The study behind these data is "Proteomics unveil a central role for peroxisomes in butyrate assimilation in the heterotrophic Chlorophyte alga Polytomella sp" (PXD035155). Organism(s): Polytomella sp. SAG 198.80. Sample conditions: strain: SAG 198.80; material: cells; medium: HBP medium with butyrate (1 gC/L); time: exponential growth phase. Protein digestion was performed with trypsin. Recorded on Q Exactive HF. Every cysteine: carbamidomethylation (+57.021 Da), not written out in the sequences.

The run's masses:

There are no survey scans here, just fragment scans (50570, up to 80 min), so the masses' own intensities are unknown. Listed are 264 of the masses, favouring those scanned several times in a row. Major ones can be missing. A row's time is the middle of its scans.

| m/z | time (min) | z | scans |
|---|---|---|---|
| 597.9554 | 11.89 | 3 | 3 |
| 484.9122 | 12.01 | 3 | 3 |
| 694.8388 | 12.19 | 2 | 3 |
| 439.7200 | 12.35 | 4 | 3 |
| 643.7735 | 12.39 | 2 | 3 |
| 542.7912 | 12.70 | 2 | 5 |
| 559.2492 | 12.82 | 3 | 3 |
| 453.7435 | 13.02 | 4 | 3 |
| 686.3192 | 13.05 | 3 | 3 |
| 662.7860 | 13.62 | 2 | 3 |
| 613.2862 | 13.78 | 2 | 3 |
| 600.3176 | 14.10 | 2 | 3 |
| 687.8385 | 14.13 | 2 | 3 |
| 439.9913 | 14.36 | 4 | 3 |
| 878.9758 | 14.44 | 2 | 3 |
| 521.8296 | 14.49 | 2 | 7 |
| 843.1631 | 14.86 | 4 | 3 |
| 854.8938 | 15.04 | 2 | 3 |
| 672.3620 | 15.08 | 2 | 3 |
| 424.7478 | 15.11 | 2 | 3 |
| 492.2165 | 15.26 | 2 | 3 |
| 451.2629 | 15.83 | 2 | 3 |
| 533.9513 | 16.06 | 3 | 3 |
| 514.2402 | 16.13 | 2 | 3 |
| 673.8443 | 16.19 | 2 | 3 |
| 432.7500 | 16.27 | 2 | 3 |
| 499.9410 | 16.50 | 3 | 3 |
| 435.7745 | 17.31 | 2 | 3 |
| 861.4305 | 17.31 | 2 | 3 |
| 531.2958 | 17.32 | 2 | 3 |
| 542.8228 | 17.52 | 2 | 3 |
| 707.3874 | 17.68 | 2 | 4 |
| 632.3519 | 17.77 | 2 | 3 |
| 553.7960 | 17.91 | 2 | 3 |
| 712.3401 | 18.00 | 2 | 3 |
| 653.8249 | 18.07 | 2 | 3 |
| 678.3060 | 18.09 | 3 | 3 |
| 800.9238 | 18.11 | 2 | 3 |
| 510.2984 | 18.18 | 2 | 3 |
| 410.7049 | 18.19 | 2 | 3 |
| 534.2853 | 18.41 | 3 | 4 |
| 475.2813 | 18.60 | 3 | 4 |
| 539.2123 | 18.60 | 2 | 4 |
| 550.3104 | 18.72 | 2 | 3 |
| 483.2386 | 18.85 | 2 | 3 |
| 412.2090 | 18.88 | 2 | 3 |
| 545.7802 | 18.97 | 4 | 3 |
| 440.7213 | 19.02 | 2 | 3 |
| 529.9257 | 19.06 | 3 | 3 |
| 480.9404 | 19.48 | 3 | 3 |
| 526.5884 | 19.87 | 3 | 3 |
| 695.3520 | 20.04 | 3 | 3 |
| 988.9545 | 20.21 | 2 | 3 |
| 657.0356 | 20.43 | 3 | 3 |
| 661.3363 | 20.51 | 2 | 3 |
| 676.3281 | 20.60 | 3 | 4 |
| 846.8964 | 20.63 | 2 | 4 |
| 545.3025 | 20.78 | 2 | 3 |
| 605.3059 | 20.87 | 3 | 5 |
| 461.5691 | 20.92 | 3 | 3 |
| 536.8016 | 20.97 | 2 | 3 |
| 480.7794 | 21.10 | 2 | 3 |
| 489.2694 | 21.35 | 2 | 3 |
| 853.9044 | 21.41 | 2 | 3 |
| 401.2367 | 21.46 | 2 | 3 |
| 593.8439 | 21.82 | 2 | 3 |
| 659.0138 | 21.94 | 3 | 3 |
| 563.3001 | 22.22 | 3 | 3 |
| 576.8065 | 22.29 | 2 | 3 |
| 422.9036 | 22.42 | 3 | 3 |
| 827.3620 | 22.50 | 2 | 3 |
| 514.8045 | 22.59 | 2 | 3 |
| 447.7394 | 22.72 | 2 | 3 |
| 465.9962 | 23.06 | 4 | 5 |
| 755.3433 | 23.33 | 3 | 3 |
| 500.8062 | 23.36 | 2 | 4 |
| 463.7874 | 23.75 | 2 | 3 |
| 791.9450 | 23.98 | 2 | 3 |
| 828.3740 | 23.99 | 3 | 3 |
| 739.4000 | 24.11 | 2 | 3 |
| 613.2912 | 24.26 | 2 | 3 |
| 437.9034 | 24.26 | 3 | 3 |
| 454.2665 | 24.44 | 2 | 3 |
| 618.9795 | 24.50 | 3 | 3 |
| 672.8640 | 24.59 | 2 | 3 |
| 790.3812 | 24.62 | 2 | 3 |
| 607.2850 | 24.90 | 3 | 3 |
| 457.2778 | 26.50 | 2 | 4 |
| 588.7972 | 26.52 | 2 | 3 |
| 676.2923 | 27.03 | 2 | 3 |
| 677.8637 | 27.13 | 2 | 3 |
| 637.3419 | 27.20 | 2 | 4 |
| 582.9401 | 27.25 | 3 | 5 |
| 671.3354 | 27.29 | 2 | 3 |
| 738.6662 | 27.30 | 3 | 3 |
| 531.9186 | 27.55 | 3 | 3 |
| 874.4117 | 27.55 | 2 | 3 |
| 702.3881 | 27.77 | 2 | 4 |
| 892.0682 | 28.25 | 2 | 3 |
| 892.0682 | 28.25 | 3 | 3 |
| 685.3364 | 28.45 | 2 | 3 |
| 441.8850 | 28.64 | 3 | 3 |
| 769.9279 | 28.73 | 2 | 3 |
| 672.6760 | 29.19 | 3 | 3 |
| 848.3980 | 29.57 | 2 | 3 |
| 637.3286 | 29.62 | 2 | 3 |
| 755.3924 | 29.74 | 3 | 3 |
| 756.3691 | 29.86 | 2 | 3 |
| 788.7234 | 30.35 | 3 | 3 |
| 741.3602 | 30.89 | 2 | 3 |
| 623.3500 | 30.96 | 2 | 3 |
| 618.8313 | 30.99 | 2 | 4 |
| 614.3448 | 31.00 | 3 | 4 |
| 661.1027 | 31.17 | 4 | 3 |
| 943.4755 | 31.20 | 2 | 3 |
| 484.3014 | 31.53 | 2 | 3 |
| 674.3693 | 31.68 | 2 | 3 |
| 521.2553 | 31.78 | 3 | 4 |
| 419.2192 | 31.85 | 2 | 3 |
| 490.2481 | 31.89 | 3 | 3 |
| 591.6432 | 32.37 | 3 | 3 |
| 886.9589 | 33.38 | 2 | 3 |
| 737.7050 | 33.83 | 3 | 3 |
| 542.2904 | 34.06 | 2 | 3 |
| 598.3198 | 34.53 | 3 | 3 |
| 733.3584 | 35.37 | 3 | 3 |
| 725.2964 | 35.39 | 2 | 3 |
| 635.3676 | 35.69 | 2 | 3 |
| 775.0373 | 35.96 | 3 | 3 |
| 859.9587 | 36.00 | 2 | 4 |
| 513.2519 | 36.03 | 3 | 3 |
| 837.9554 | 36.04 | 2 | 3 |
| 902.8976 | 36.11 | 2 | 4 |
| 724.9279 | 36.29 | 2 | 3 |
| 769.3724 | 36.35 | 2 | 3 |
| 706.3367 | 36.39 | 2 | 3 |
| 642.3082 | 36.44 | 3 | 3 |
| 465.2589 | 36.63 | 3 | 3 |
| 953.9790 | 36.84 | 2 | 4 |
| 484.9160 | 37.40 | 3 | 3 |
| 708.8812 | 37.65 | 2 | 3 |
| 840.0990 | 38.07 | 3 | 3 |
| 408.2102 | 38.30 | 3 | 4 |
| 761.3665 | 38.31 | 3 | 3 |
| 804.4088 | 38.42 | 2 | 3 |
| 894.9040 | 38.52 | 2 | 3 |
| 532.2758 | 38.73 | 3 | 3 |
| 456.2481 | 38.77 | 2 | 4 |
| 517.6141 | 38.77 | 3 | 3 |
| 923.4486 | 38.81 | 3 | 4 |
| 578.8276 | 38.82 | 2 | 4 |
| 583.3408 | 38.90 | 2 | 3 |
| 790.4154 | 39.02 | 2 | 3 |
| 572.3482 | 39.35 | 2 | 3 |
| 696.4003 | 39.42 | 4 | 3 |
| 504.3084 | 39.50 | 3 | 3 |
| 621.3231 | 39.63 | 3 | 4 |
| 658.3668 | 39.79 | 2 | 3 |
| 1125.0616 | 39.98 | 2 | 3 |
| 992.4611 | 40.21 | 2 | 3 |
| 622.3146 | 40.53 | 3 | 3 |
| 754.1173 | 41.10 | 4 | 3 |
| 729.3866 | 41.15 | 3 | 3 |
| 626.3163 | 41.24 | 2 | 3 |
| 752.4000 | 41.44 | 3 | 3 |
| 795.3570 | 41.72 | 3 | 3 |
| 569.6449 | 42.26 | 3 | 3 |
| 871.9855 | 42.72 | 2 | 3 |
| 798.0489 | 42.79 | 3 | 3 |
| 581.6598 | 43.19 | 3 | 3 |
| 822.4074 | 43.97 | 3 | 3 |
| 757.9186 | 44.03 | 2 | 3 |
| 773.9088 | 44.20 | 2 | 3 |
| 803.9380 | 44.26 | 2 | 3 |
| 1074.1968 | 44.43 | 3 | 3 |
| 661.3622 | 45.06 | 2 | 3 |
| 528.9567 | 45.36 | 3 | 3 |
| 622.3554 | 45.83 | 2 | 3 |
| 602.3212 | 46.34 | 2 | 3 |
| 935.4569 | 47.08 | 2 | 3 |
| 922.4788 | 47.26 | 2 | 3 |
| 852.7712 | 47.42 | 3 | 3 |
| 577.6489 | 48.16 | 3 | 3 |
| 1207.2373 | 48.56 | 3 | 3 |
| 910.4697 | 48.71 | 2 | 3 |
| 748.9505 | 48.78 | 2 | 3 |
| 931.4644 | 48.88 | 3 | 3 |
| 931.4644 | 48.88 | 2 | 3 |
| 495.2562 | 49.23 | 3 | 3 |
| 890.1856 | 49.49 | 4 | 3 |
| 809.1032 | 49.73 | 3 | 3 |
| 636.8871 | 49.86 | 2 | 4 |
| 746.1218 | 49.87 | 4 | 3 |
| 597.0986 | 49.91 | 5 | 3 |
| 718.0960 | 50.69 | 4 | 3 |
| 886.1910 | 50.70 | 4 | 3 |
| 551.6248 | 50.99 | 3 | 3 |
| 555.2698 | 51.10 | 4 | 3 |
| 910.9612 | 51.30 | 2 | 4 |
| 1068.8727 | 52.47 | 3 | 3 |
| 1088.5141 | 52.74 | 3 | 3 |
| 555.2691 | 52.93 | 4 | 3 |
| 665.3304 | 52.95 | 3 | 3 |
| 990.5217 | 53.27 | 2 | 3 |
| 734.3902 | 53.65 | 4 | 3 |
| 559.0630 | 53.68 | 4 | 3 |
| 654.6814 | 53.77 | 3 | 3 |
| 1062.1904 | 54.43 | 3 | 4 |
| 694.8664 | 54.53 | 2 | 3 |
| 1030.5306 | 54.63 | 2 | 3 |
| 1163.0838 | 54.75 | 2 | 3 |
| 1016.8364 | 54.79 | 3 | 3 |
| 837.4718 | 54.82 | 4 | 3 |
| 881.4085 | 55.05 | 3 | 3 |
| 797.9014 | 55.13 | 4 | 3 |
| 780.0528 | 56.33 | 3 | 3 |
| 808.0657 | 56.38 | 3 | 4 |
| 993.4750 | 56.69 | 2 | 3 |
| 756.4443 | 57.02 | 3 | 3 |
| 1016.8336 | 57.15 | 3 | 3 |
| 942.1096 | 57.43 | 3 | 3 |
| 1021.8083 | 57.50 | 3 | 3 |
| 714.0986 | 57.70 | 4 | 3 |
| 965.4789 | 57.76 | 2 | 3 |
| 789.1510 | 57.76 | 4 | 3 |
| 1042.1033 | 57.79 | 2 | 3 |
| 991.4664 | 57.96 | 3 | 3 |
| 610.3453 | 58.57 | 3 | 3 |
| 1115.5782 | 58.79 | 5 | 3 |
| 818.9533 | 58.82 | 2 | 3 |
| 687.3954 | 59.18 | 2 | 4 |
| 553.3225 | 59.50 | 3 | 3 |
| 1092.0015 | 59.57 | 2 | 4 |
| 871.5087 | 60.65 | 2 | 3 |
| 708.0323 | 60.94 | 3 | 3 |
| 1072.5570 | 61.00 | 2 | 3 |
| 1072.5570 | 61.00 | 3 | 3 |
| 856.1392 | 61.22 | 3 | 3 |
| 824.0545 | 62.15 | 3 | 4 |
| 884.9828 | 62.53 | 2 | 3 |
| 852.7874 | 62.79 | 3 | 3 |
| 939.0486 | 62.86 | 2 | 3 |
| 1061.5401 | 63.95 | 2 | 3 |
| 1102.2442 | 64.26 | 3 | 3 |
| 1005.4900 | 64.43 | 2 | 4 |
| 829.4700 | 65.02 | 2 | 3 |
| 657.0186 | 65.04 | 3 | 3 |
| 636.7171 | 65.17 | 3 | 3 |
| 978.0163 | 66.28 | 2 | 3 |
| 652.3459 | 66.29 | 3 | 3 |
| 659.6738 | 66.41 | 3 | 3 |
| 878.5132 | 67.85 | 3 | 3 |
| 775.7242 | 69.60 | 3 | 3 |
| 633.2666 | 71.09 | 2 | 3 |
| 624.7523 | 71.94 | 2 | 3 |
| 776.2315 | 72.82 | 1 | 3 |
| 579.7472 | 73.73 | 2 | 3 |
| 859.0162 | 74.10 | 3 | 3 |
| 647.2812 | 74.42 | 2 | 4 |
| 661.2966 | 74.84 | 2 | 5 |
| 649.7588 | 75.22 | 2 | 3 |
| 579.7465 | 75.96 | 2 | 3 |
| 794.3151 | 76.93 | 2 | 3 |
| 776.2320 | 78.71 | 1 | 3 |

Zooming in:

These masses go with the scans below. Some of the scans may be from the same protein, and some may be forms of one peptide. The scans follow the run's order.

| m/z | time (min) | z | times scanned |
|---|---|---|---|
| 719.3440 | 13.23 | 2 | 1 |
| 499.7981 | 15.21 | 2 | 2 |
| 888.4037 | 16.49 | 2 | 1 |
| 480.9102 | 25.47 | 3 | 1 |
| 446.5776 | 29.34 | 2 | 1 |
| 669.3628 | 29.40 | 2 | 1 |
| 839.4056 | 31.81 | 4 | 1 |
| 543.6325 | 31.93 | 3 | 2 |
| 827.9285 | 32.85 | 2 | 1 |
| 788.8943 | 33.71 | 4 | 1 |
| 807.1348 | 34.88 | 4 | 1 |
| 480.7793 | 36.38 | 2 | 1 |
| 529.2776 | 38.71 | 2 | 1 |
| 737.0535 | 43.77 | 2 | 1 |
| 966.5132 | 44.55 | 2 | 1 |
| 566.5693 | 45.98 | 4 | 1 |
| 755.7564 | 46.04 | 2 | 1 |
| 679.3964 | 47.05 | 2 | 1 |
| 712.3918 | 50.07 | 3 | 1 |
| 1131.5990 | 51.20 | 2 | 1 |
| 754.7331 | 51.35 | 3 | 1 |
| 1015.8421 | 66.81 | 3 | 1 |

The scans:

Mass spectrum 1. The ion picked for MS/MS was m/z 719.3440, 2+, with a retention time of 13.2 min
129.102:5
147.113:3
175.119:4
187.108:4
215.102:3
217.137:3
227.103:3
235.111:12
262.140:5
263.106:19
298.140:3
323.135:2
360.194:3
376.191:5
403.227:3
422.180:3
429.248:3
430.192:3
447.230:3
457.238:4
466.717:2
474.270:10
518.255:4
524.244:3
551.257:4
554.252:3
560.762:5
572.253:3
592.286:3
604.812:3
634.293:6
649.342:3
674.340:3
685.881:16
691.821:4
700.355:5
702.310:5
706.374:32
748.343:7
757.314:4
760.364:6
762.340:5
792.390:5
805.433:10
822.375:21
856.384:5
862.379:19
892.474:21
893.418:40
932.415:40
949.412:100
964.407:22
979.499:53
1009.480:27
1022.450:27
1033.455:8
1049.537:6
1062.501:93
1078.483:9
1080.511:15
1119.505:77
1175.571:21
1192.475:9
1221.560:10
Assignments: 175.12 [y1]; 474.27 [y4]; 634.29 [y5]; 748.34 [y6]; 862.38 [y7]; 949.41 [y8]; 1062.50 [y9]; 1175.57 [y10]; 263.11 [b2]; 376.19 [b3]; 964.41 [b8]; 360.19 [y3-NH3]; 457.24 [y4-NH3]; 235.11 [a2]
Candidates:
- M(diox)VIISNNCPTTR (80%)
Protein: Ribosomal protein eL8/eL30/eS12/Gadd45 domain-containing protein (PPAR00522_LOCUS7773, A0A7S0YE62, Polytomella parva), if the peptide is right

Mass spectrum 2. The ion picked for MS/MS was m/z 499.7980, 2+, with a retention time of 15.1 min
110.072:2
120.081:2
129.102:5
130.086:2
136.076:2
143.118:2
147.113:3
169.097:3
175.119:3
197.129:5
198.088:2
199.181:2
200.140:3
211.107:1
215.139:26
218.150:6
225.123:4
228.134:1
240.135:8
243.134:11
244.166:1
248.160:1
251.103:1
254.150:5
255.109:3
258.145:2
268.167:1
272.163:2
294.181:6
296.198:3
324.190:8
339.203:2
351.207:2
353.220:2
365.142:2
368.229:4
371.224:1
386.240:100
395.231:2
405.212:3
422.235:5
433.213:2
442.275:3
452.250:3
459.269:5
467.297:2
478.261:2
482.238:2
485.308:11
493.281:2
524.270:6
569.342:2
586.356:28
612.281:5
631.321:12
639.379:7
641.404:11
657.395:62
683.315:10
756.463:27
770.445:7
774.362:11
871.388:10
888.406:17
Assignments: 147.11 [y1]; 218.15 [y2]; 386.24 [y4]; 485.31 [y5]; 586.36 [y6]; 657.40 [y7]; 756.46 [y8]; 243.13 [b2]; 129.10 [y1-H2O]; 130.09 [y1-NH3]; 200.14 [y2-H2O]; 272.16 [y3-NH3]; 368.23 [y4-H2O]; 639.38 [y7-H2O]; 225.12 [b2-H2O]; 324.19 [b3-H2O]; 395.23 [b4-H2O]; 215.14 [a2]; 169.10 [int PA]; 197.13 [int VP]; 240.14 [int PAA]; 268.17 [int VPA]; 339.20 [int VPAA]
Candidates:
- ELVATVPAAK (99%)
Protein: Malonyl-CoA:ACP transacylase (MAT) domain-containing protein (PPAR00522_LOCUS7849, A0A6U0V705, Polytomella parva)

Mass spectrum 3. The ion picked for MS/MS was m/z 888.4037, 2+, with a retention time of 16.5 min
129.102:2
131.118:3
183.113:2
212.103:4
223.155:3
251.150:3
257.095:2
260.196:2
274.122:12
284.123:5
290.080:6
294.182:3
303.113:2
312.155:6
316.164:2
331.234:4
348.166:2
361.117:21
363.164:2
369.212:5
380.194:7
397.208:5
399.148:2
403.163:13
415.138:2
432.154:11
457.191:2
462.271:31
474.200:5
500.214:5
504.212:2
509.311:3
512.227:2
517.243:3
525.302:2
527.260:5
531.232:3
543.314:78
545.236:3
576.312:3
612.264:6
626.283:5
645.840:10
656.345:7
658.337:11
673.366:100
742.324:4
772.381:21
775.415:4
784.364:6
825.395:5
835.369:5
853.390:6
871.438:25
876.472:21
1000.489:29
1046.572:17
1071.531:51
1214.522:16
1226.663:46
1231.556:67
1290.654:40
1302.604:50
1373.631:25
Assignments: 260.20 [y2]; 331.23 [y3]; 543.31 [y5]; 658.34 [y6]; 772.38 [y7]; 871.44 [y8]; 1000.49 [y9]; 1071.53 [y10]; 1231.56 [y11]; 1302.60 [y12]; 1373.63 [y13]; 274.12 [b2]; 403.16 [b3]; 474.20 [b4]; 545.24 [b5]; 129.10 [y1-H2O]; 525.30 [y5-H2O]; 527.26 [y10-H2O^2+]; 1214.52 [y11-NH3]; 517.24 [a5]; 284.12 [int PDA]; 290.08 [int CE]; 303.11 [int AAC]; 361.12 [int CEA]; 397.21 [int PDAI]; 399.15 [int DPDA]; 432.15 [int CEAA]
Candidates:
- LCEAACAEVNDPDAIK (99%)
Protein: Malonyl-CoA:ACP transacylase (MAT) domain-containing protein (PPAR00522_LOCUS7849, A0A6U0V705, Polytomella parva)

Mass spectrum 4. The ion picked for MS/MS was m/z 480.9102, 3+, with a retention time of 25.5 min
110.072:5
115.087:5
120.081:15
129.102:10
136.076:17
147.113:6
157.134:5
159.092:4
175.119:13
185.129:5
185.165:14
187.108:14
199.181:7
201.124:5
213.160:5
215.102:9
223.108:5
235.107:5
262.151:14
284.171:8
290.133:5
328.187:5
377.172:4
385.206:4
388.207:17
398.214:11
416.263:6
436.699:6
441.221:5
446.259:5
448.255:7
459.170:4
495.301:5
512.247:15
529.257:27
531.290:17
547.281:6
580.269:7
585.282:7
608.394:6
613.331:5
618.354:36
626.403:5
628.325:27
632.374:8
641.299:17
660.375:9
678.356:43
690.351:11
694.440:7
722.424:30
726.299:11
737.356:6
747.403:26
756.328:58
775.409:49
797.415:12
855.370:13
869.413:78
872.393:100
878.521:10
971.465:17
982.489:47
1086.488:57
Assignments: 147.11 [y1]; 284.17 [y2]; 398.21 [y3]; 529.26 [y4]; 628.33 [y5]; 872.39 [y7]; 436.70 [y7^2+]; 971.47 [y8]; 1086.49 [y9]; 129.10 [y1-H2O]; 855.37 [y7-NH3]; 115.09 [a2]; 328.19 [int IVD]; 459.17 [int DVDE]; 110.07 [imm(H)]
Candidates:
- AAIVDVDEVMNHK (99%)
Protein: Serine/threonine-protein phosphatase (PPAR00522_LOCUS7395, A0A7S0V0D4, Polytomella parva)

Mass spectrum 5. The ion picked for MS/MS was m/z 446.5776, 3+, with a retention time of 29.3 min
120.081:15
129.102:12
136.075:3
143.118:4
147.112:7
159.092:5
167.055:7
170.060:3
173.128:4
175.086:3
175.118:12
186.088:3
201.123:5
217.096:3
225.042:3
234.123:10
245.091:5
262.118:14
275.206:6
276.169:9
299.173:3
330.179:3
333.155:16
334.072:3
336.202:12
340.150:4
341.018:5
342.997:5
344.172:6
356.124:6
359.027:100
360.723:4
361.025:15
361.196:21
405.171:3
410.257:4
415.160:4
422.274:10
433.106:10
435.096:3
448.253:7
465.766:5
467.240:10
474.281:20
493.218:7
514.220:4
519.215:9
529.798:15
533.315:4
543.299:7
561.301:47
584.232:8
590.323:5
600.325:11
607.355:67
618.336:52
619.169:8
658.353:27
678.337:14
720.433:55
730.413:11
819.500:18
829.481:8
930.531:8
Assignments: 147.11 [y1]; 275.21 [y2]; 422.27 [y3]; 607.36 [y5]; 720.43 [y6]; 360.72 [y6^2+]; 819.50 [y7]; 410.26 [y7^2+]; 262.12 [b2]; 519.22 [b4]; 129.10 [y1-H2O]; 533.32 [y4-NH3]; 590.32 [y5-NH3]; 930.53 [y8-H2O]; 465.77 [y8-H2O^2+]; 529.80 [y9-H2O^2+]; 245.09 [b2-NH3]; 234.12 [a2]; 333.16 [int GQF]; 120.08 [imm(F)]
Candidates:
- NFQEVLGQFKK (99%)
Protein: PCI domain-containing protein (PPAR00522_LOCUS14020, A0A7S0V359, Polytomella parva)

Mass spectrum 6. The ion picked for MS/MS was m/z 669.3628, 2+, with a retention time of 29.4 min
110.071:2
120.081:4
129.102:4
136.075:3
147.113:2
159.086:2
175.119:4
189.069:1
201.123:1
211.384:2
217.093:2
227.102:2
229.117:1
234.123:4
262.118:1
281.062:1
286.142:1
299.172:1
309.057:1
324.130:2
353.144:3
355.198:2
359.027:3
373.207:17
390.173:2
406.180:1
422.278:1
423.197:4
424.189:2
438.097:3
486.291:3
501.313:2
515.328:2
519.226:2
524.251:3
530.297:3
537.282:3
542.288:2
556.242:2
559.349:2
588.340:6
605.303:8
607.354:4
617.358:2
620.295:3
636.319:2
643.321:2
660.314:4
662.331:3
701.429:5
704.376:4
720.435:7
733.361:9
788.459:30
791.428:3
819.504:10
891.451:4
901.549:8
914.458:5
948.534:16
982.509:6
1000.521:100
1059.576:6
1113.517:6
The same neutral mass as scan 5, in a different charge state and at about the same time. Shared peaks include scan 5's b2, b4, y1, y3, y5, y6 and y7.
Assignments: 147.11 [y1]; 422.28 [y3]; 607.35 [y5]; 720.44 [y6]; 819.50 [y7]; 948.53 [y8]; 262.12 [b2]; 390.17 [b3]; 519.23 [b4]; 129.10 [y1-H2O]; 1059.58 [y9-NH3]; 530.30 [y9-NH3^2+]; 234.12 [a2]; 120.08 [imm(F)]
Candidates:
- NFQEVLGQFKK (99%)
Protein: PCI domain-containing protein (PPAR00522_LOCUS14020, A0A7S0V359, Polytomella parva)

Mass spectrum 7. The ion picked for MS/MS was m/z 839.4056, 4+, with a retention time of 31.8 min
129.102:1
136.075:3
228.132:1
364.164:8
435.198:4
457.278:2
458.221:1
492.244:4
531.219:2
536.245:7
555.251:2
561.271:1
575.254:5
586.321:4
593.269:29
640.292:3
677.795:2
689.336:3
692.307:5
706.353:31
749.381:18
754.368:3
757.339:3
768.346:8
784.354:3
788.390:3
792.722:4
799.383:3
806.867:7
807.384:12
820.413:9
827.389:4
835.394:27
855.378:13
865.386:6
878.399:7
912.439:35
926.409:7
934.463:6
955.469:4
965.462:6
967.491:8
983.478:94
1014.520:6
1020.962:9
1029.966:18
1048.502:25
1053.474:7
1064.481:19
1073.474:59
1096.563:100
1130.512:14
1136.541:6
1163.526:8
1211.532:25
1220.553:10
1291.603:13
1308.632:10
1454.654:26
Assignments: 364.16 [y3]; 435.20 [y4]; 536.25 [y5]; 593.27 [y6]; 706.35 [y7]; 835.39 [y8]; 934.46 [y9]; 1048.50 [y10]; 1163.53 [y11]; 1220.55 [y12]; 1291.60 [y13]; 1454.65 [y14]; 1029.97 [y20^2+]; 1073.47 [y21^2+]; 807.38 [y30^4+]; 457.28 [b4]; 586.32 [b5]; 749.38 [b6]; 912.44 [b7]; 983.48 [b8]; 492.24 [b8^2+]; 1096.56 [b9]; 129.10 [y1-H2O]; 575.25 [y6-H2O]; 1020.96 [y20-H2O^2+]; 1064.48 [y21-H2O^2+]; 965.46 [b8-H2O]; 458.22 [int SQIE]; 136.08 [imm(Y)]
Candidates:
- KSQIEYYALLSGSSVHHYAGN(deam)NVELGTACGK (85%)
- KSQIEYYALLSGSSVHHYAGNN(deam)VELGTACGK (10%)
Protein: Ribosomal protein eL8/eL30/eS12/Gadd45 domain-containing protein (PPAR00522_LOCUS7773, A0A7S0YE62, Polytomella parva)

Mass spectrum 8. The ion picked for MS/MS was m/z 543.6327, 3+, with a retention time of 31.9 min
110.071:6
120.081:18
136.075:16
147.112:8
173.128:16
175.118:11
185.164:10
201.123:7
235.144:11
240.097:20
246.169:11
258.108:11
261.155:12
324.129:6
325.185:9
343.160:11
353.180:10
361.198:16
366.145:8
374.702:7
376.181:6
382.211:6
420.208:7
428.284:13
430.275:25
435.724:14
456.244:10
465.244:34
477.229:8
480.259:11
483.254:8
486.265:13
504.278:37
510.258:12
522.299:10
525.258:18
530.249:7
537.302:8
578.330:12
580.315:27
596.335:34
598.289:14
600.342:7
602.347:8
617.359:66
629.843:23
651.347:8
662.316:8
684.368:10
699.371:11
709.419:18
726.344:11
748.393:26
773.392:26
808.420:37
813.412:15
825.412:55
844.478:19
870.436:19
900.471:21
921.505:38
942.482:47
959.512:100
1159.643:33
Assignments: 147.11 [y1]; 261.16 [y2]; 376.18 [y3]; 504.28 [y4]; 617.36 [y5]; 844.48 [y7]; 959.51 [y8]; 480.26 [y8^2+]; 1159.64 [y10]; 580.32 [y10^2+]; 629.84 [y11^2+]; 258.11 [b2]; 486.27 [y4-H2O]; 600.34 [y5-NH3]; 942.48 [y8-NH3]; 240.10 [b2-H2O]; 353.18 [b3-H2O]; 343.16 [int IDN]; 456.24 [int IDNI]
Candidates:
- EQIVSIDNIIKDNK (99%)
Protein: Glutaredoxin domain-containing protein (PPAR00522_LOCUS16927, A0A7S0VAP9, Polytomella parva)

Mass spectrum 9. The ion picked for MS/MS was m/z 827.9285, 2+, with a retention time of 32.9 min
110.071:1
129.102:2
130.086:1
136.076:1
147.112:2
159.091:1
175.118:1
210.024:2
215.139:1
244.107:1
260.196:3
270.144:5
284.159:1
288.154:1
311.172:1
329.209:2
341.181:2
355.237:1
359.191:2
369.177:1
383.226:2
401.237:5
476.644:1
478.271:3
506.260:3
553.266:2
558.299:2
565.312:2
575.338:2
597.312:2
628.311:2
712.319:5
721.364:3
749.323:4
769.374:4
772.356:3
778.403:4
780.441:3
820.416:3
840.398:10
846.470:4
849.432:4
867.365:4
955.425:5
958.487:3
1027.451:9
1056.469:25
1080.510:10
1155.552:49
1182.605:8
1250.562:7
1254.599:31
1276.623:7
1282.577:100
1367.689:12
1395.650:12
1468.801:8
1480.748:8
Assignments: 147.11 [y1]; 260.20 [y2]; 575.34 [y5]; 769.37 [y7]; 840.40 [y8]; 955.43 [y9]; 1056.47 [y10]; 1155.55 [y11]; 1254.60 [y12]; 1367.69 [y13]; 778.40 [y15^2+]; 288.15 [b3]; 401.24 [b4]; 1080.51 [b11]; 1282.58 [b13]; 1395.65 [b14]; 129.10 [y1-H2O]; 130.09 [y1-NH3]; 558.30 [y5-NH3]; 270.14 [b3-H2O]; 383.23 [b4-H2O]; 215.14 [int TL]
Candidates:
- VSTLVVTDAGDSDILK + a sodium ion in place of a proton (+21.982 Da) (site open) (90%)
Protein: Ribosomal protein eL8/eL30/eS12/Gadd45 domain-containing protein (PPAR00522_LOCUS7773, A0A7S0YE62, Polytomella parva)

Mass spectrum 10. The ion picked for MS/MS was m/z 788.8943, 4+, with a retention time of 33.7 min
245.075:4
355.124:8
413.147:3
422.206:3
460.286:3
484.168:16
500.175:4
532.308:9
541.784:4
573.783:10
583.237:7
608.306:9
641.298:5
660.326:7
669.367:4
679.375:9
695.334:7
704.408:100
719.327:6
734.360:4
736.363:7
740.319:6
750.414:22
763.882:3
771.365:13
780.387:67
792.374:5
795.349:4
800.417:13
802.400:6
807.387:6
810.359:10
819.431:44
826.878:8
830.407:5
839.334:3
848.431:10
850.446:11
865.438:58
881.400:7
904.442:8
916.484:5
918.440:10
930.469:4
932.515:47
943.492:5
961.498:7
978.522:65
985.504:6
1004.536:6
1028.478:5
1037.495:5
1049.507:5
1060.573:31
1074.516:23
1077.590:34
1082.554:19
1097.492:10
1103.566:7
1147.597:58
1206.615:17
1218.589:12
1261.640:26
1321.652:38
Assignments: 422.21 [y4]; 608.31 [y6]; 736.36 [y7]; 807.39 [y8]; 1049.51 [y11]; 573.78 [y12^2+]; 918.44 [b8]; 1074.52 [b10]; 930.47 [b17^2+]; 719.33 [y7-NH3]; 985.50 [y11-CH4SO]; 1082.55 [y12-CH4SO]; 541.78 [y12-CH4SO^2+]
Candidates:
- AVQDNKFDGVKPNIVAYFPGQGAQSVGM(ox)AK (90%)
Protein: Malonyl-CoA:ACP transacylase (MAT) domain-containing protein (PPAR00522_LOCUS7849, A0A6U0V705, Polytomella parva)

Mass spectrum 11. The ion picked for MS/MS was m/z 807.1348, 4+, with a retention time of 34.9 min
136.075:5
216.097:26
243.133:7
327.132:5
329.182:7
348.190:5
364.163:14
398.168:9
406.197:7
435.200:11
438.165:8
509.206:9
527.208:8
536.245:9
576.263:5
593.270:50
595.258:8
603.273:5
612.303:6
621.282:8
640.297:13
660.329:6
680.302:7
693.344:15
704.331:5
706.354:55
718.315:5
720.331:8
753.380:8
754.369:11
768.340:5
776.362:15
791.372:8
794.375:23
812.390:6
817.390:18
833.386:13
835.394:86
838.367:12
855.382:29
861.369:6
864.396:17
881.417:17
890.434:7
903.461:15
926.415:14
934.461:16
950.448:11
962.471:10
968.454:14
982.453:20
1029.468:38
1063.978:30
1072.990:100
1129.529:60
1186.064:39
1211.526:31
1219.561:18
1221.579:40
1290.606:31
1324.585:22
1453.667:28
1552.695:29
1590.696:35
Relative to scan 7, this peptide measures about 129.08 Da lighter. Recurring here: scan 7's y3, y4, y5, y6, y7, y8 and y9.
Assignments: 364.16 [y3]; 435.20 [y4]; 536.25 [y5]; 593.27 [y6]; 706.35 [y7]; 835.39 [y8]; 934.46 [y9]; 1219.56 [y12]; 1290.61 [y13]; 1453.67 [y14]; 864.40 [y16^2+]; 1029.47 [y20^2+]; 1072.99 [y21^2+]; 1129.53 [y22^2+]; 1186.06 [y23^2+]; 1221.58 [y24^2+]; 216.10 [b2]; 329.18 [b3]; 621.28 [b5]; 855.38 [b7]; 968.45 [b8]; 817.39 [y8-H2O]; 1063.98 [y21-H2O^2+]; 603.27 [b5-H2O]; 838.37 [b7-NH3]; 950.45 [b8-H2O]; 243.13 [int IE]; 327.13 [int YY]; 348.19 [int YAL]; 398.17 [int YYA]; 406.20 [int IEY]; 527.21 [int EYYA]; 136.08 [imm(Y)]
Candidates:
- SQIEYYALLSGSSVHHYAGNNVELGTACGK (99%)
Protein: Ribosomal protein eL8/eL30/eS12/Gadd45 domain-containing protein (PPAR00522_LOCUS7773, A0A7S0YE62, Polytomella parva)

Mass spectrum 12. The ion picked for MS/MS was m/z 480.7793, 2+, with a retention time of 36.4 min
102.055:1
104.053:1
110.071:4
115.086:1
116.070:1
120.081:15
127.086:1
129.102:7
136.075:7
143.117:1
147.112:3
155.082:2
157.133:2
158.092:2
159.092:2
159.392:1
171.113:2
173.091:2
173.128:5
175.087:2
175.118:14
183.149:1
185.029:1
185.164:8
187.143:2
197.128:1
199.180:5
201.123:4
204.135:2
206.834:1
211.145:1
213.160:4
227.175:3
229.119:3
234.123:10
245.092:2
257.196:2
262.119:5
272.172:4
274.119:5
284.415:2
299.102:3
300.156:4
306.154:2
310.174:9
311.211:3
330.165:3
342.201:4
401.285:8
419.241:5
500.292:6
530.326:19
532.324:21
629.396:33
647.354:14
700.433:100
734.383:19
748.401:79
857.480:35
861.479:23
Assignments: 175.12 [y1]; 306.15 [y2]; 419.24 [y3]; 532.32 [y4]; 647.35 [y5]; 748.40 [y6]; 861.48 [y7]; 213.16 [b2]; 158.09 [y1-NH3]; 185.16 [a2]; 330.17 [int LTD]; 342.20 [int DLL]; 104.05 [imm(M)]
Candidates:
- VLTDLLMR (99%)
Protein: ATPase dynein-related AAA domain-containing protein (PPAR00522_LOCUS12266, A0A7S0YEX5, Polytomella parva)

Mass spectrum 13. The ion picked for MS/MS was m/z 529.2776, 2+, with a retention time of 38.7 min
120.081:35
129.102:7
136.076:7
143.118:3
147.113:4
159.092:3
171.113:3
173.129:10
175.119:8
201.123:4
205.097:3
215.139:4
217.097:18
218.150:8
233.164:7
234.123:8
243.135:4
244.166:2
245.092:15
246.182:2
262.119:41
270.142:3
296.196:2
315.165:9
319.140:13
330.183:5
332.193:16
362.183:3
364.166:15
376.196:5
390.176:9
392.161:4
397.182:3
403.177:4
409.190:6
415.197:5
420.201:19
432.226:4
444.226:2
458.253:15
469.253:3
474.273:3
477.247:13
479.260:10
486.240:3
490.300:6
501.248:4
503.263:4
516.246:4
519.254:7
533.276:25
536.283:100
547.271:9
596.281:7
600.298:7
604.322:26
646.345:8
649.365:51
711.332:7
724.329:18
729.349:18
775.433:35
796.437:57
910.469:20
Assignments: 147.11 [y1]; 218.15 [y2]; 332.19 [y3]; 479.26 [y4]; 536.28 [y5]; 649.37 [y6]; 796.44 [y7]; 910.47 [y8]; 262.12 [b2]; 409.19 [b3]; 129.10 [y1-H2O]; 201.12 [y2-NH3]; 315.17 [y3-NH3]; 519.25 [y5-NH3]; 245.09 [b2-NH3]; 392.16 [b3-NH3]; 234.12 [a2]; 143.12 [int IG-CO]; 171.11 [int IG]; 205.10 [int GF]; 319.14 [int GFN]; 390.18 [int GFNA]; 432.23 [int NFIG]; 120.08 [imm(F)]
Candidates:
- FNFIGFNAK (99%)
Protein: Uncharacterized protein (PPAR00522_LOCUS2402, A0A7S0UT38, Polytomella parva)

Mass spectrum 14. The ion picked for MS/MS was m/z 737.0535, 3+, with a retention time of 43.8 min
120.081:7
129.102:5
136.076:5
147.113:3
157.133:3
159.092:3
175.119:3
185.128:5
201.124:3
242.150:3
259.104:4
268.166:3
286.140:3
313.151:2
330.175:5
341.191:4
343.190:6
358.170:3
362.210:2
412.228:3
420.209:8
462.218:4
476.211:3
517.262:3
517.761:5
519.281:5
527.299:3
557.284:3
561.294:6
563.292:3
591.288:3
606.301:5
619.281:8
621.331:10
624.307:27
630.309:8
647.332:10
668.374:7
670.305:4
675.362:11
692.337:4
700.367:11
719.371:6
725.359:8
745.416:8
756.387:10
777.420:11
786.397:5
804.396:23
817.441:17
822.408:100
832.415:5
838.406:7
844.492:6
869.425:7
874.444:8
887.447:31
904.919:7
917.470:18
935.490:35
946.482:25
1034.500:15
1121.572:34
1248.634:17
Assignments: 147.11 [y1]; 341.19 [y3]; 412.23 [y4]; 624.31 [y6]; 725.36 [y7]; 822.41 [y8]; 935.49 [y9]; 1121.57 [y10]; 561.29 [y10^2+]; 259.10 [b3]; 358.17 [b4]; 719.37 [b7]; 129.10 [y1-H2O]; 606.30 [y6-H2O]; 804.40 [y8-H2O]; 917.47 [y9-H2O]; 330.18 [a4]; 201.12 [int VT]; 268.17 [int GPL]; 619.28 [int PTPDAH]; 136.08 [imm(Y)]; 159.09 [imm(W)]
Candidates:
- GSNVYVVTGPLWLPTPDAHGK with an M+1 precursor (99%)
Protein: Endonuclease (PPAR00522_LOCUS13014, A0A7S0V101, Polytomella parva)

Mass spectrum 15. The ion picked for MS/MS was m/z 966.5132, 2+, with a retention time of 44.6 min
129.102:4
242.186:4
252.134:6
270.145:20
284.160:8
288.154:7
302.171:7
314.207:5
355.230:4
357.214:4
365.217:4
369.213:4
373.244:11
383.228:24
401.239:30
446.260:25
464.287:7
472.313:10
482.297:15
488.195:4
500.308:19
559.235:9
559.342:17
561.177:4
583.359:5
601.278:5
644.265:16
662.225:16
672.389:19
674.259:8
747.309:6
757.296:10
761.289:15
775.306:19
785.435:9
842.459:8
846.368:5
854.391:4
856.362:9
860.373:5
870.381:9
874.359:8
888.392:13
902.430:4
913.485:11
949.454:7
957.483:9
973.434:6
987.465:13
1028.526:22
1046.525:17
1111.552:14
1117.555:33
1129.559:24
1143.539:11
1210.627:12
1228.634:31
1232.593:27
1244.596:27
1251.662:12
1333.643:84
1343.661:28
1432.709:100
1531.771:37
Relative to scan 9, the neutral mass is about 277.17 Da heavier. Shared peaks include scan 9's b3 and b4. Moved by the same mass: that scan's y7 to 1046.53 (y10 here), y8 to 1117.56 (y11 here), y9 to 1232.59 (y12 here), y10 to 1333.64 (y13 here), y11 to 1432.71 (y14 here).
Assignments: 446.26 [y4]; 559.34 [y5]; 1046.53 [y10]; 1117.56 [y11]; 1232.59 [y12]; 1333.64 [y13]; 1432.71 [y14]; 1531.77 [y15]; 288.15 [b3]; 401.24 [b4]; 500.31 [b5]; 1028.53 [y10-H2O]; 270.15 [b3-H2O]; 383.23 [b4-H2O]; 482.30 [b5-H2O]; 913.49 [b18-NH3^2+]; 373.24 [a4]; 472.31 [a5]; 242.19 [int LK]; 284.16 [int STL-H2O]; 302.17 [int STL]; 314.21 [int TLV]; 357.21 [int KLD]
Candidates:
- VSTLVVTDAGDSDILKLDA (99%)
Protein: Ribosomal protein eL8/eL30/eS12/Gadd45 domain-containing protein (PPAR00522_LOCUS7773, A0A7S0YE62, Polytomella parva)

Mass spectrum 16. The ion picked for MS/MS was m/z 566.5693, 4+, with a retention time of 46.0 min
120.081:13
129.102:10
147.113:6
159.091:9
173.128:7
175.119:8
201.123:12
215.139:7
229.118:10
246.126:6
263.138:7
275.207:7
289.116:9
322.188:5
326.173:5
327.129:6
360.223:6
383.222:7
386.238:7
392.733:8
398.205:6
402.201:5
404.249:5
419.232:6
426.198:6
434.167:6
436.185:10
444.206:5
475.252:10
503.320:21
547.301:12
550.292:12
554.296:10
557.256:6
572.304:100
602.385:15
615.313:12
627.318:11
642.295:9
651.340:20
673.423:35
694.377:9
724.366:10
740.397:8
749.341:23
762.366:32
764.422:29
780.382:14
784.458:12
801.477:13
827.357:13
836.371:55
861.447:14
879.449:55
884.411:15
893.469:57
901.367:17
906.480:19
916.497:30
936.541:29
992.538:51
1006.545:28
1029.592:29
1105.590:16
Assignments: 147.11 [y1]; 275.21 [y2]; 404.25 [y3]; 503.32 [y4]; 602.39 [y5]; 673.42 [y6]; 801.48 [y7]; 916.50 [y8]; 1029.59 [y9]; 229.12 [b2]; 550.29 [b5]; 879.45 [b8]; 992.54 [b9]; 129.10 [y1-H2O]; 386.24 [y3-H2O]; 784.46 [y7-NH3]; 392.73 [y7-NH3^2+]; 861.45 [b8-H2O]; 201.12 [a2]; 322.19 [int IAH]
Candidates:
- VEIAHLSELIELDQAVVEKK (99%)
Protein: PCI domain-containing protein (PPAR00522_LOCUS14020, A0A7S0V359, Polytomella parva)

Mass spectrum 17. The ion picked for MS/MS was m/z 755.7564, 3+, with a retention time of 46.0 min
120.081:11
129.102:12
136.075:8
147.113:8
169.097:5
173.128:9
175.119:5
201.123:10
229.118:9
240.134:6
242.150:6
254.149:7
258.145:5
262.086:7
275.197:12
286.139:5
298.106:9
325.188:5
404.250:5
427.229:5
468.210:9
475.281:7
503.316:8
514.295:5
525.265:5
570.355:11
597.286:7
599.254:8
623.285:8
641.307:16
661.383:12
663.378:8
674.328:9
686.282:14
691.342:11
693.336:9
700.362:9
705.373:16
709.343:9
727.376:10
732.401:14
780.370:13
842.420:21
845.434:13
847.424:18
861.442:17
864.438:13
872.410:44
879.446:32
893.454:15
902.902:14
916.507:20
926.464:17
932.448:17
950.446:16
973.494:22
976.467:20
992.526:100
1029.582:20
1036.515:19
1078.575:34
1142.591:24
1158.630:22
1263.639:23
Assignments: 147.11 [y1]; 404.25 [y3]; 503.32 [y4]; 916.51 [y8]; 1029.58 [y9]; 1158.63 [y10]; 229.12 [b2]; 663.38 [b6]; 879.45 [b8]; 992.53 [b9]; 129.10 [y1-H2O]; 732.40 [b7-H2O]; 861.44 [b8-H2O]; 201.12 [a2]
Candidates:
- VEIAHLSELIELDQAVVEKK with an M+2 precursor (99%)
Protein: PCI domain-containing protein (PPAR00522_LOCUS14020, A0A7S0V359, Polytomella parva)

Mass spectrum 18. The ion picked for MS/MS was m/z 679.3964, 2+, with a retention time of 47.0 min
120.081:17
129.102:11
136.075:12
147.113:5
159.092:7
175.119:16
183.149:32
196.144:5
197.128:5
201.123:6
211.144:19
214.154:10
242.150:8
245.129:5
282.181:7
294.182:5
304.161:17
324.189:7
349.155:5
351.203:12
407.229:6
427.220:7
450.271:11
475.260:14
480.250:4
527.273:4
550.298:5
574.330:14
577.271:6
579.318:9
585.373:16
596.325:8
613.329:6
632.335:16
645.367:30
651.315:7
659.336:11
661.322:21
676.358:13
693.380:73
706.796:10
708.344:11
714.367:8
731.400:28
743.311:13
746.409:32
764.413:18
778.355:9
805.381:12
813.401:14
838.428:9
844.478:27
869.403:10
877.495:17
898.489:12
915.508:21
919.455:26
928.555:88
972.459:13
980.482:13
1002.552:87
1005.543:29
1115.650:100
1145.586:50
Assignments: 175.12 [y1]; 304.16 [y2]; 632.34 [y5]; 731.40 [y6]; 844.48 [y7]; 915.51 [y8]; 1002.55 [y9]; 1115.65 [y10]; 242.15 [b2]; 714.37 [y6-NH3]; 898.49 [y8-NH3]; 214.15 [a2]
Candidates:
- QILSAIVSQIER with an M+1 precursor (99%)
Protein: Aminopeptidase P N-terminal domain-containing protein (PPAR00522_LOCUS8941, A0A7S0UVA5, Polytomella parva)

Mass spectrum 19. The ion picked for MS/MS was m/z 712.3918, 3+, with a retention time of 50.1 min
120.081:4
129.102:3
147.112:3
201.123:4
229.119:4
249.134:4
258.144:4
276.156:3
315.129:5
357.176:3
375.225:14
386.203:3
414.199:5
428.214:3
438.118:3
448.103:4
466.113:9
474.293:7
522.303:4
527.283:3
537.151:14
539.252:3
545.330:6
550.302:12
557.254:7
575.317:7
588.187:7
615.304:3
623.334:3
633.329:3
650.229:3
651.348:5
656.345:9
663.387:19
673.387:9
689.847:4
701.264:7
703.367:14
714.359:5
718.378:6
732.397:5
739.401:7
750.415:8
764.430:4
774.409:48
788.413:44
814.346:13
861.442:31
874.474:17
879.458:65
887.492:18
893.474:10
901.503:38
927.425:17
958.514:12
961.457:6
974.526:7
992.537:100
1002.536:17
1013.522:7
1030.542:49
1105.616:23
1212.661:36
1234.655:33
Against scan 16, this peptide measures about 128.09 Da lighter. The peaks in common include that scan's b2, b5, b8, b9 and y1. Moved by the same mass: scan 16's y3 to 276.16 (y2 here), y4 to 375.23 (y3 here), y5 to 474.29 (y4 here), y6 to 545.33 (y5 here), y7 to 673.39 (y6 here).
Assignments: 147.11 [y1]; 276.16 [y2]; 375.23 [y3]; 474.29 [y4]; 545.33 [y5]; 673.39 [y6]; 788.41 [y7]; 901.50 [y8]; 1030.54 [y9]; 229.12 [b2]; 550.30 [b5]; 663.39 [b6]; 750.42 [b7]; 879.46 [b8]; 992.54 [b9]; 1105.62 [b10]; 1234.66 [b11]; 129.10 [y1-H2O]; 258.14 [y2-H2O]; 386.20 [y7-NH3^2+]; 1013.52 [y9-NH3]; 732.40 [b7-H2O]; 861.44 [b8-H2O]; 974.53 [b9-H2O]; 201.12 [a2]; 522.30 [a5]; 315.13 [int DQA]; 357.18 [int LDQ]; 414.20 [int DQAV]; 428.21 [int LDQA]
Candidates:
- VEIAHLSELIELDQAVVEK (99%)
Protein: PCI domain-containing protein (PPAR00522_LOCUS14020, A0A7S0V359, Polytomella parva)

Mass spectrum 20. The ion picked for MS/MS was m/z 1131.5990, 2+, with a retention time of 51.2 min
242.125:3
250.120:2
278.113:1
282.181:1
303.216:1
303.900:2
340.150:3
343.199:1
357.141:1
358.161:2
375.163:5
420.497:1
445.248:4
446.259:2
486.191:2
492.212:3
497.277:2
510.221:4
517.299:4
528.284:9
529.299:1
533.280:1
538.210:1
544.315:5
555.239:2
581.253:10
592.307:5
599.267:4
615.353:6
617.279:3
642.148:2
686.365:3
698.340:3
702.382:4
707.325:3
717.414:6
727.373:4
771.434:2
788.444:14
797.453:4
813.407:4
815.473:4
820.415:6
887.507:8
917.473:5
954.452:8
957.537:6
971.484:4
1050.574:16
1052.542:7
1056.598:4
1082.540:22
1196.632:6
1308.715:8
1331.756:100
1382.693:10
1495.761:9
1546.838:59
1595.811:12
Assignments: 446.26 [y4]; 517.30 [y5]; 717.41 [y7]; 788.44 [y8]; 887.51 [y9]; 1050.57 [y10]; 1331.76 [y13]; 1546.84 [y15]; 358.16 [b3]; 617.28 [b6]; 771.43 [y8-NH3]; 340.15 [b3-H2O]; 599.27 [b6-H2O]; 698.34 [b7-H2O]; 282.18 [int PAI]; 343.20 [int ASLA]; 544.32 [int PAIYV]; 615.35 [int PAIYVA]
Candidates:
- ELDSTAVSQPAIYVASLAAVEK (90%)
Protein: Malonyl-CoA:ACP transacylase (MAT) domain-containing protein (PPAR00522_LOCUS7849, A0A6U0V705, Polytomella parva)

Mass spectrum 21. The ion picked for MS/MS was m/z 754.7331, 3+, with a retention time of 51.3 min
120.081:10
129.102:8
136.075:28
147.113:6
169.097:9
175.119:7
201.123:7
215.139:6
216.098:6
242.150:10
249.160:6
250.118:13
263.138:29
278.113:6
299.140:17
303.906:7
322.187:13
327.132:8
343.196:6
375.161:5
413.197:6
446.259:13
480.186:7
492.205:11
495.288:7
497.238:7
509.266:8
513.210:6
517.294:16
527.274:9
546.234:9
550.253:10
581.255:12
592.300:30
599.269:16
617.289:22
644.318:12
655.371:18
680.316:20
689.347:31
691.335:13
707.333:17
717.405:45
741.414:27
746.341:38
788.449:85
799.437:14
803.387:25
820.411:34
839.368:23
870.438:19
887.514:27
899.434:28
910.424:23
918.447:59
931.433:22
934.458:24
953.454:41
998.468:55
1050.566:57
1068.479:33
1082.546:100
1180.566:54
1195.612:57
The same neutral mass as scan 20, at another charge and at about the same time. Recurring here: that scan's b6, y4, y5, y7, y8, y9 and y10.
Assignments: 147.11 [y1]; 446.26 [y4]; 517.29 [y5]; 717.41 [y7]; 788.45 [y8]; 887.51 [y9]; 1050.57 [y10]; 546.23 [b5]; 617.29 [b6]; 803.39 [b8]; 931.43 [b9]; 129.10 [y1-H2O]; 599.27 [b6-H2O]; 215.14 [a2]; 242.15 [int AAV]; 343.20 [int ASLA]; 136.08 [imm(Y)]
Candidates:
- ELDSTAVSQPAIYVASLAAVEK (99%)
Protein: Malonyl-CoA:ACP transacylase (MAT) domain-containing protein (PPAR00522_LOCUS7849, A0A6U0V705, Polytomella parva)

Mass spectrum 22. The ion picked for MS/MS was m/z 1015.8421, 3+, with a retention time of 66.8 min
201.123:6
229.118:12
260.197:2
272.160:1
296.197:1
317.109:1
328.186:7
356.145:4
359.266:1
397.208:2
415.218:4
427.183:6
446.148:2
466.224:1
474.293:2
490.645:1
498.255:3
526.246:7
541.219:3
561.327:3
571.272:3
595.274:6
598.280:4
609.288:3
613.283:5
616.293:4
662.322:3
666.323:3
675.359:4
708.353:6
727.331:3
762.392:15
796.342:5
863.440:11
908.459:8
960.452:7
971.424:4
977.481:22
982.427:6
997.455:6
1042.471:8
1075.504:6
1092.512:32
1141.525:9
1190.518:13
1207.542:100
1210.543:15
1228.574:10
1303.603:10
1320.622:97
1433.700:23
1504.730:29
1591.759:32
Assignments: 260.20 [y2]; 359.27 [y3]; 474.29 [y4]; 561.33 [y5]; 675.36 [y6]; 762.39 [y7]; 863.44 [y8]; 977.48 [y9]; 1092.51 [y10]; 1207.54 [y11]; 1320.62 [y12]; 1433.70 [y13]; 1504.73 [y14]; 1591.76 [y15]; 229.12 [b2]; 328.19 [b3]; 415.22 [b4]; 616.29 [b6]; 971.42 [b9]; 1042.47 [b10]; 1141.53 [b11]; 1228.57 [b12]; 272.16 [y5-H2O^2+]; 960.45 [y9-NH3]; 1075.50 [y10-NH3]; 1190.52 [y11-NH3]; 595.27 [y11-H2O^2+]; 1303.60 [y12-NH3]; 708.35 [y13-H2O^2+]; 397.21 [b4-H2O]; 598.28 [b6-H2O]; 1210.54 [b12-H2O]; 201.12 [a2]; 317.11 [int NSD]; 356.15 [int PEE]; 427.18 [int PEEA]; 446.15 [int DDNT]; 526.25 [int PEEAV]; 613.28 [int PEEAVS]
Candidates:
- DLVSSNPEEAVSILSAIIDDNTSNSDVLK (99%)
Protein: PCI domain-containing protein (PPAR00522_LOCUS14020, A0A7S0V359, Polytomella parva)

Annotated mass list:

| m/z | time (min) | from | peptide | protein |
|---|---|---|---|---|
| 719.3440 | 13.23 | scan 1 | M(diox)VIISNNCPTTR (uncertain) | Ribosomal protein eL8/eL30/eS12/Gadd45 domain-containing protein (A0A7S0YE62), if the peptide is right |
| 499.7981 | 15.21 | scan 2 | ELVATVPAAK | Malonyl-CoA:ACP transacylase (MAT) domain-containing protein (A0A6U0V705) |
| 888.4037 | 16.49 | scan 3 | LCEAACAEVNDPDAIK | Malonyl-CoA:ACP transacylase (MAT) domain-containing protein (A0A6U0V705) |
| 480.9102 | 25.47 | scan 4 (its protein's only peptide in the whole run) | AAIVDVDEVMNHK | Serine/threonine-protein phosphatase (A0A7S0V0D4) (rests on one peptide) |
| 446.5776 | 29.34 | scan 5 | NFQEVLGQFKK | PCI domain-containing protein (A0A7S0V359) |
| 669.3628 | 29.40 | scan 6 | NFQEVLGQFKK | PCI domain-containing protein (A0A7S0V359) |
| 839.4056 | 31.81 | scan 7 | KSQIEYYALLSGSSVHHYAGN(deam)NVELGTACGK (site uncertain) | Ribosomal protein eL8/eL30/eS12/Gadd45 domain-containing protein (A0A7S0YE62) |
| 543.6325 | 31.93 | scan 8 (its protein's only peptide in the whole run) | EQIVSIDNIIKDNK | Glutaredoxin domain-containing protein (A0A7S0VAP9) (rests on one peptide) |
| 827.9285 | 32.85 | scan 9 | VSTLVVTDAGDSDILK, carrying a sodium ion in place of a proton (+21.982 Da) at an undetermined site | Ribosomal protein eL8/eL30/eS12/Gadd45 domain-containing protein (A0A7S0YE62) |
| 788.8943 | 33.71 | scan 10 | AVQDNKFDGVKPNIVAYFPGQGAQSVGM(ox)AK | Malonyl-CoA:ACP transacylase (MAT) domain-containing protein (A0A6U0V705) |
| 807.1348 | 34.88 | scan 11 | SQIEYYALLSGSSVHHYAGNNVELGTACGK | Ribosomal protein eL8/eL30/eS12/Gadd45 domain-containing protein (A0A7S0YE62) |
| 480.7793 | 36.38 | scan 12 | VLTDLLMR | ATPase dynein-related AAA domain-containing protein (A0A7S0YEX5) |
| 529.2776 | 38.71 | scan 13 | FNFIGFNAK | Uncharacterized protein (A0A7S0UT38) |
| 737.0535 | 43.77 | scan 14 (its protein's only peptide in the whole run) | GSNVYVVTGPLWLPTPDAHGK with an M+1 precursor | Endonuclease (A0A7S0V101) (rests on one peptide) |
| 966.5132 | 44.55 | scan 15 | VSTLVVTDAGDSDILKLDA | Ribosomal protein eL8/eL30/eS12/Gadd45 domain-containing protein (A0A7S0YE62) |
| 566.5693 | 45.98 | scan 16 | VEIAHLSELIELDQAVVEKK | PCI domain-containing protein (A0A7S0V359) |
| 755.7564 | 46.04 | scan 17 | VEIAHLSELIELDQAVVEKK with an M+2 precursor | PCI domain-containing protein (A0A7S0V359) |
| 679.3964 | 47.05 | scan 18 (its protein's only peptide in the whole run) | QILSAIVSQIER with an M+1 precursor | Aminopeptidase P N-terminal domain-containing protein (A0A7S0UVA5) (rests on one peptide) |
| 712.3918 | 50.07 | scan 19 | VEIAHLSELIELDQAVVEK | PCI domain-containing protein (A0A7S0V359) |
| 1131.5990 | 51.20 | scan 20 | ELDSTAVSQPAIYVASLAAVEK | Malonyl-CoA:ACP transacylase (MAT) domain-containing protein (A0A6U0V705) |
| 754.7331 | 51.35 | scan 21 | ELDSTAVSQPAIYVASLAAVEK | Malonyl-CoA:ACP transacylase (MAT) domain-containing protein (A0A6U0V705) |
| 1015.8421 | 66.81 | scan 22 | DLVSSNPEEAVSILSAIIDDNTSNSDVLK | PCI domain-containing protein (A0A7S0V359) |

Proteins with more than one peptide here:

- Scans 2, 3, 10, 20 and 21: 4 peptides of Malonyl-CoA:ACP transacylase (MAT) domain-containing protein (PPAR00522_LOCUS7849, A0A6U0V705, Polytomella parva). These scans cover residues 36-75, 100-121 and 195-210 of its 352 residues.
- Scans 5, 6, 16, 17, 19 and 22: 4 peptides of PCI domain-containing protein (PPAR00522_LOCUS14020, A0A7S0V359, Polytomella parva). These scans cover residues 13-41, 297-307 and 341-360 of its 421 residues.
- Scans 7, 9, 11 and 15: 4 peptides of Ribosomal protein eL8/eL30/eS12/Gadd45 domain-containing protein (PPAR00522_LOCUS7773, A0A7S0YE62, Polytomella parva). These scans cover residues 57-87 and 91-109 of its 109 residues. Scan 1 may belong here too.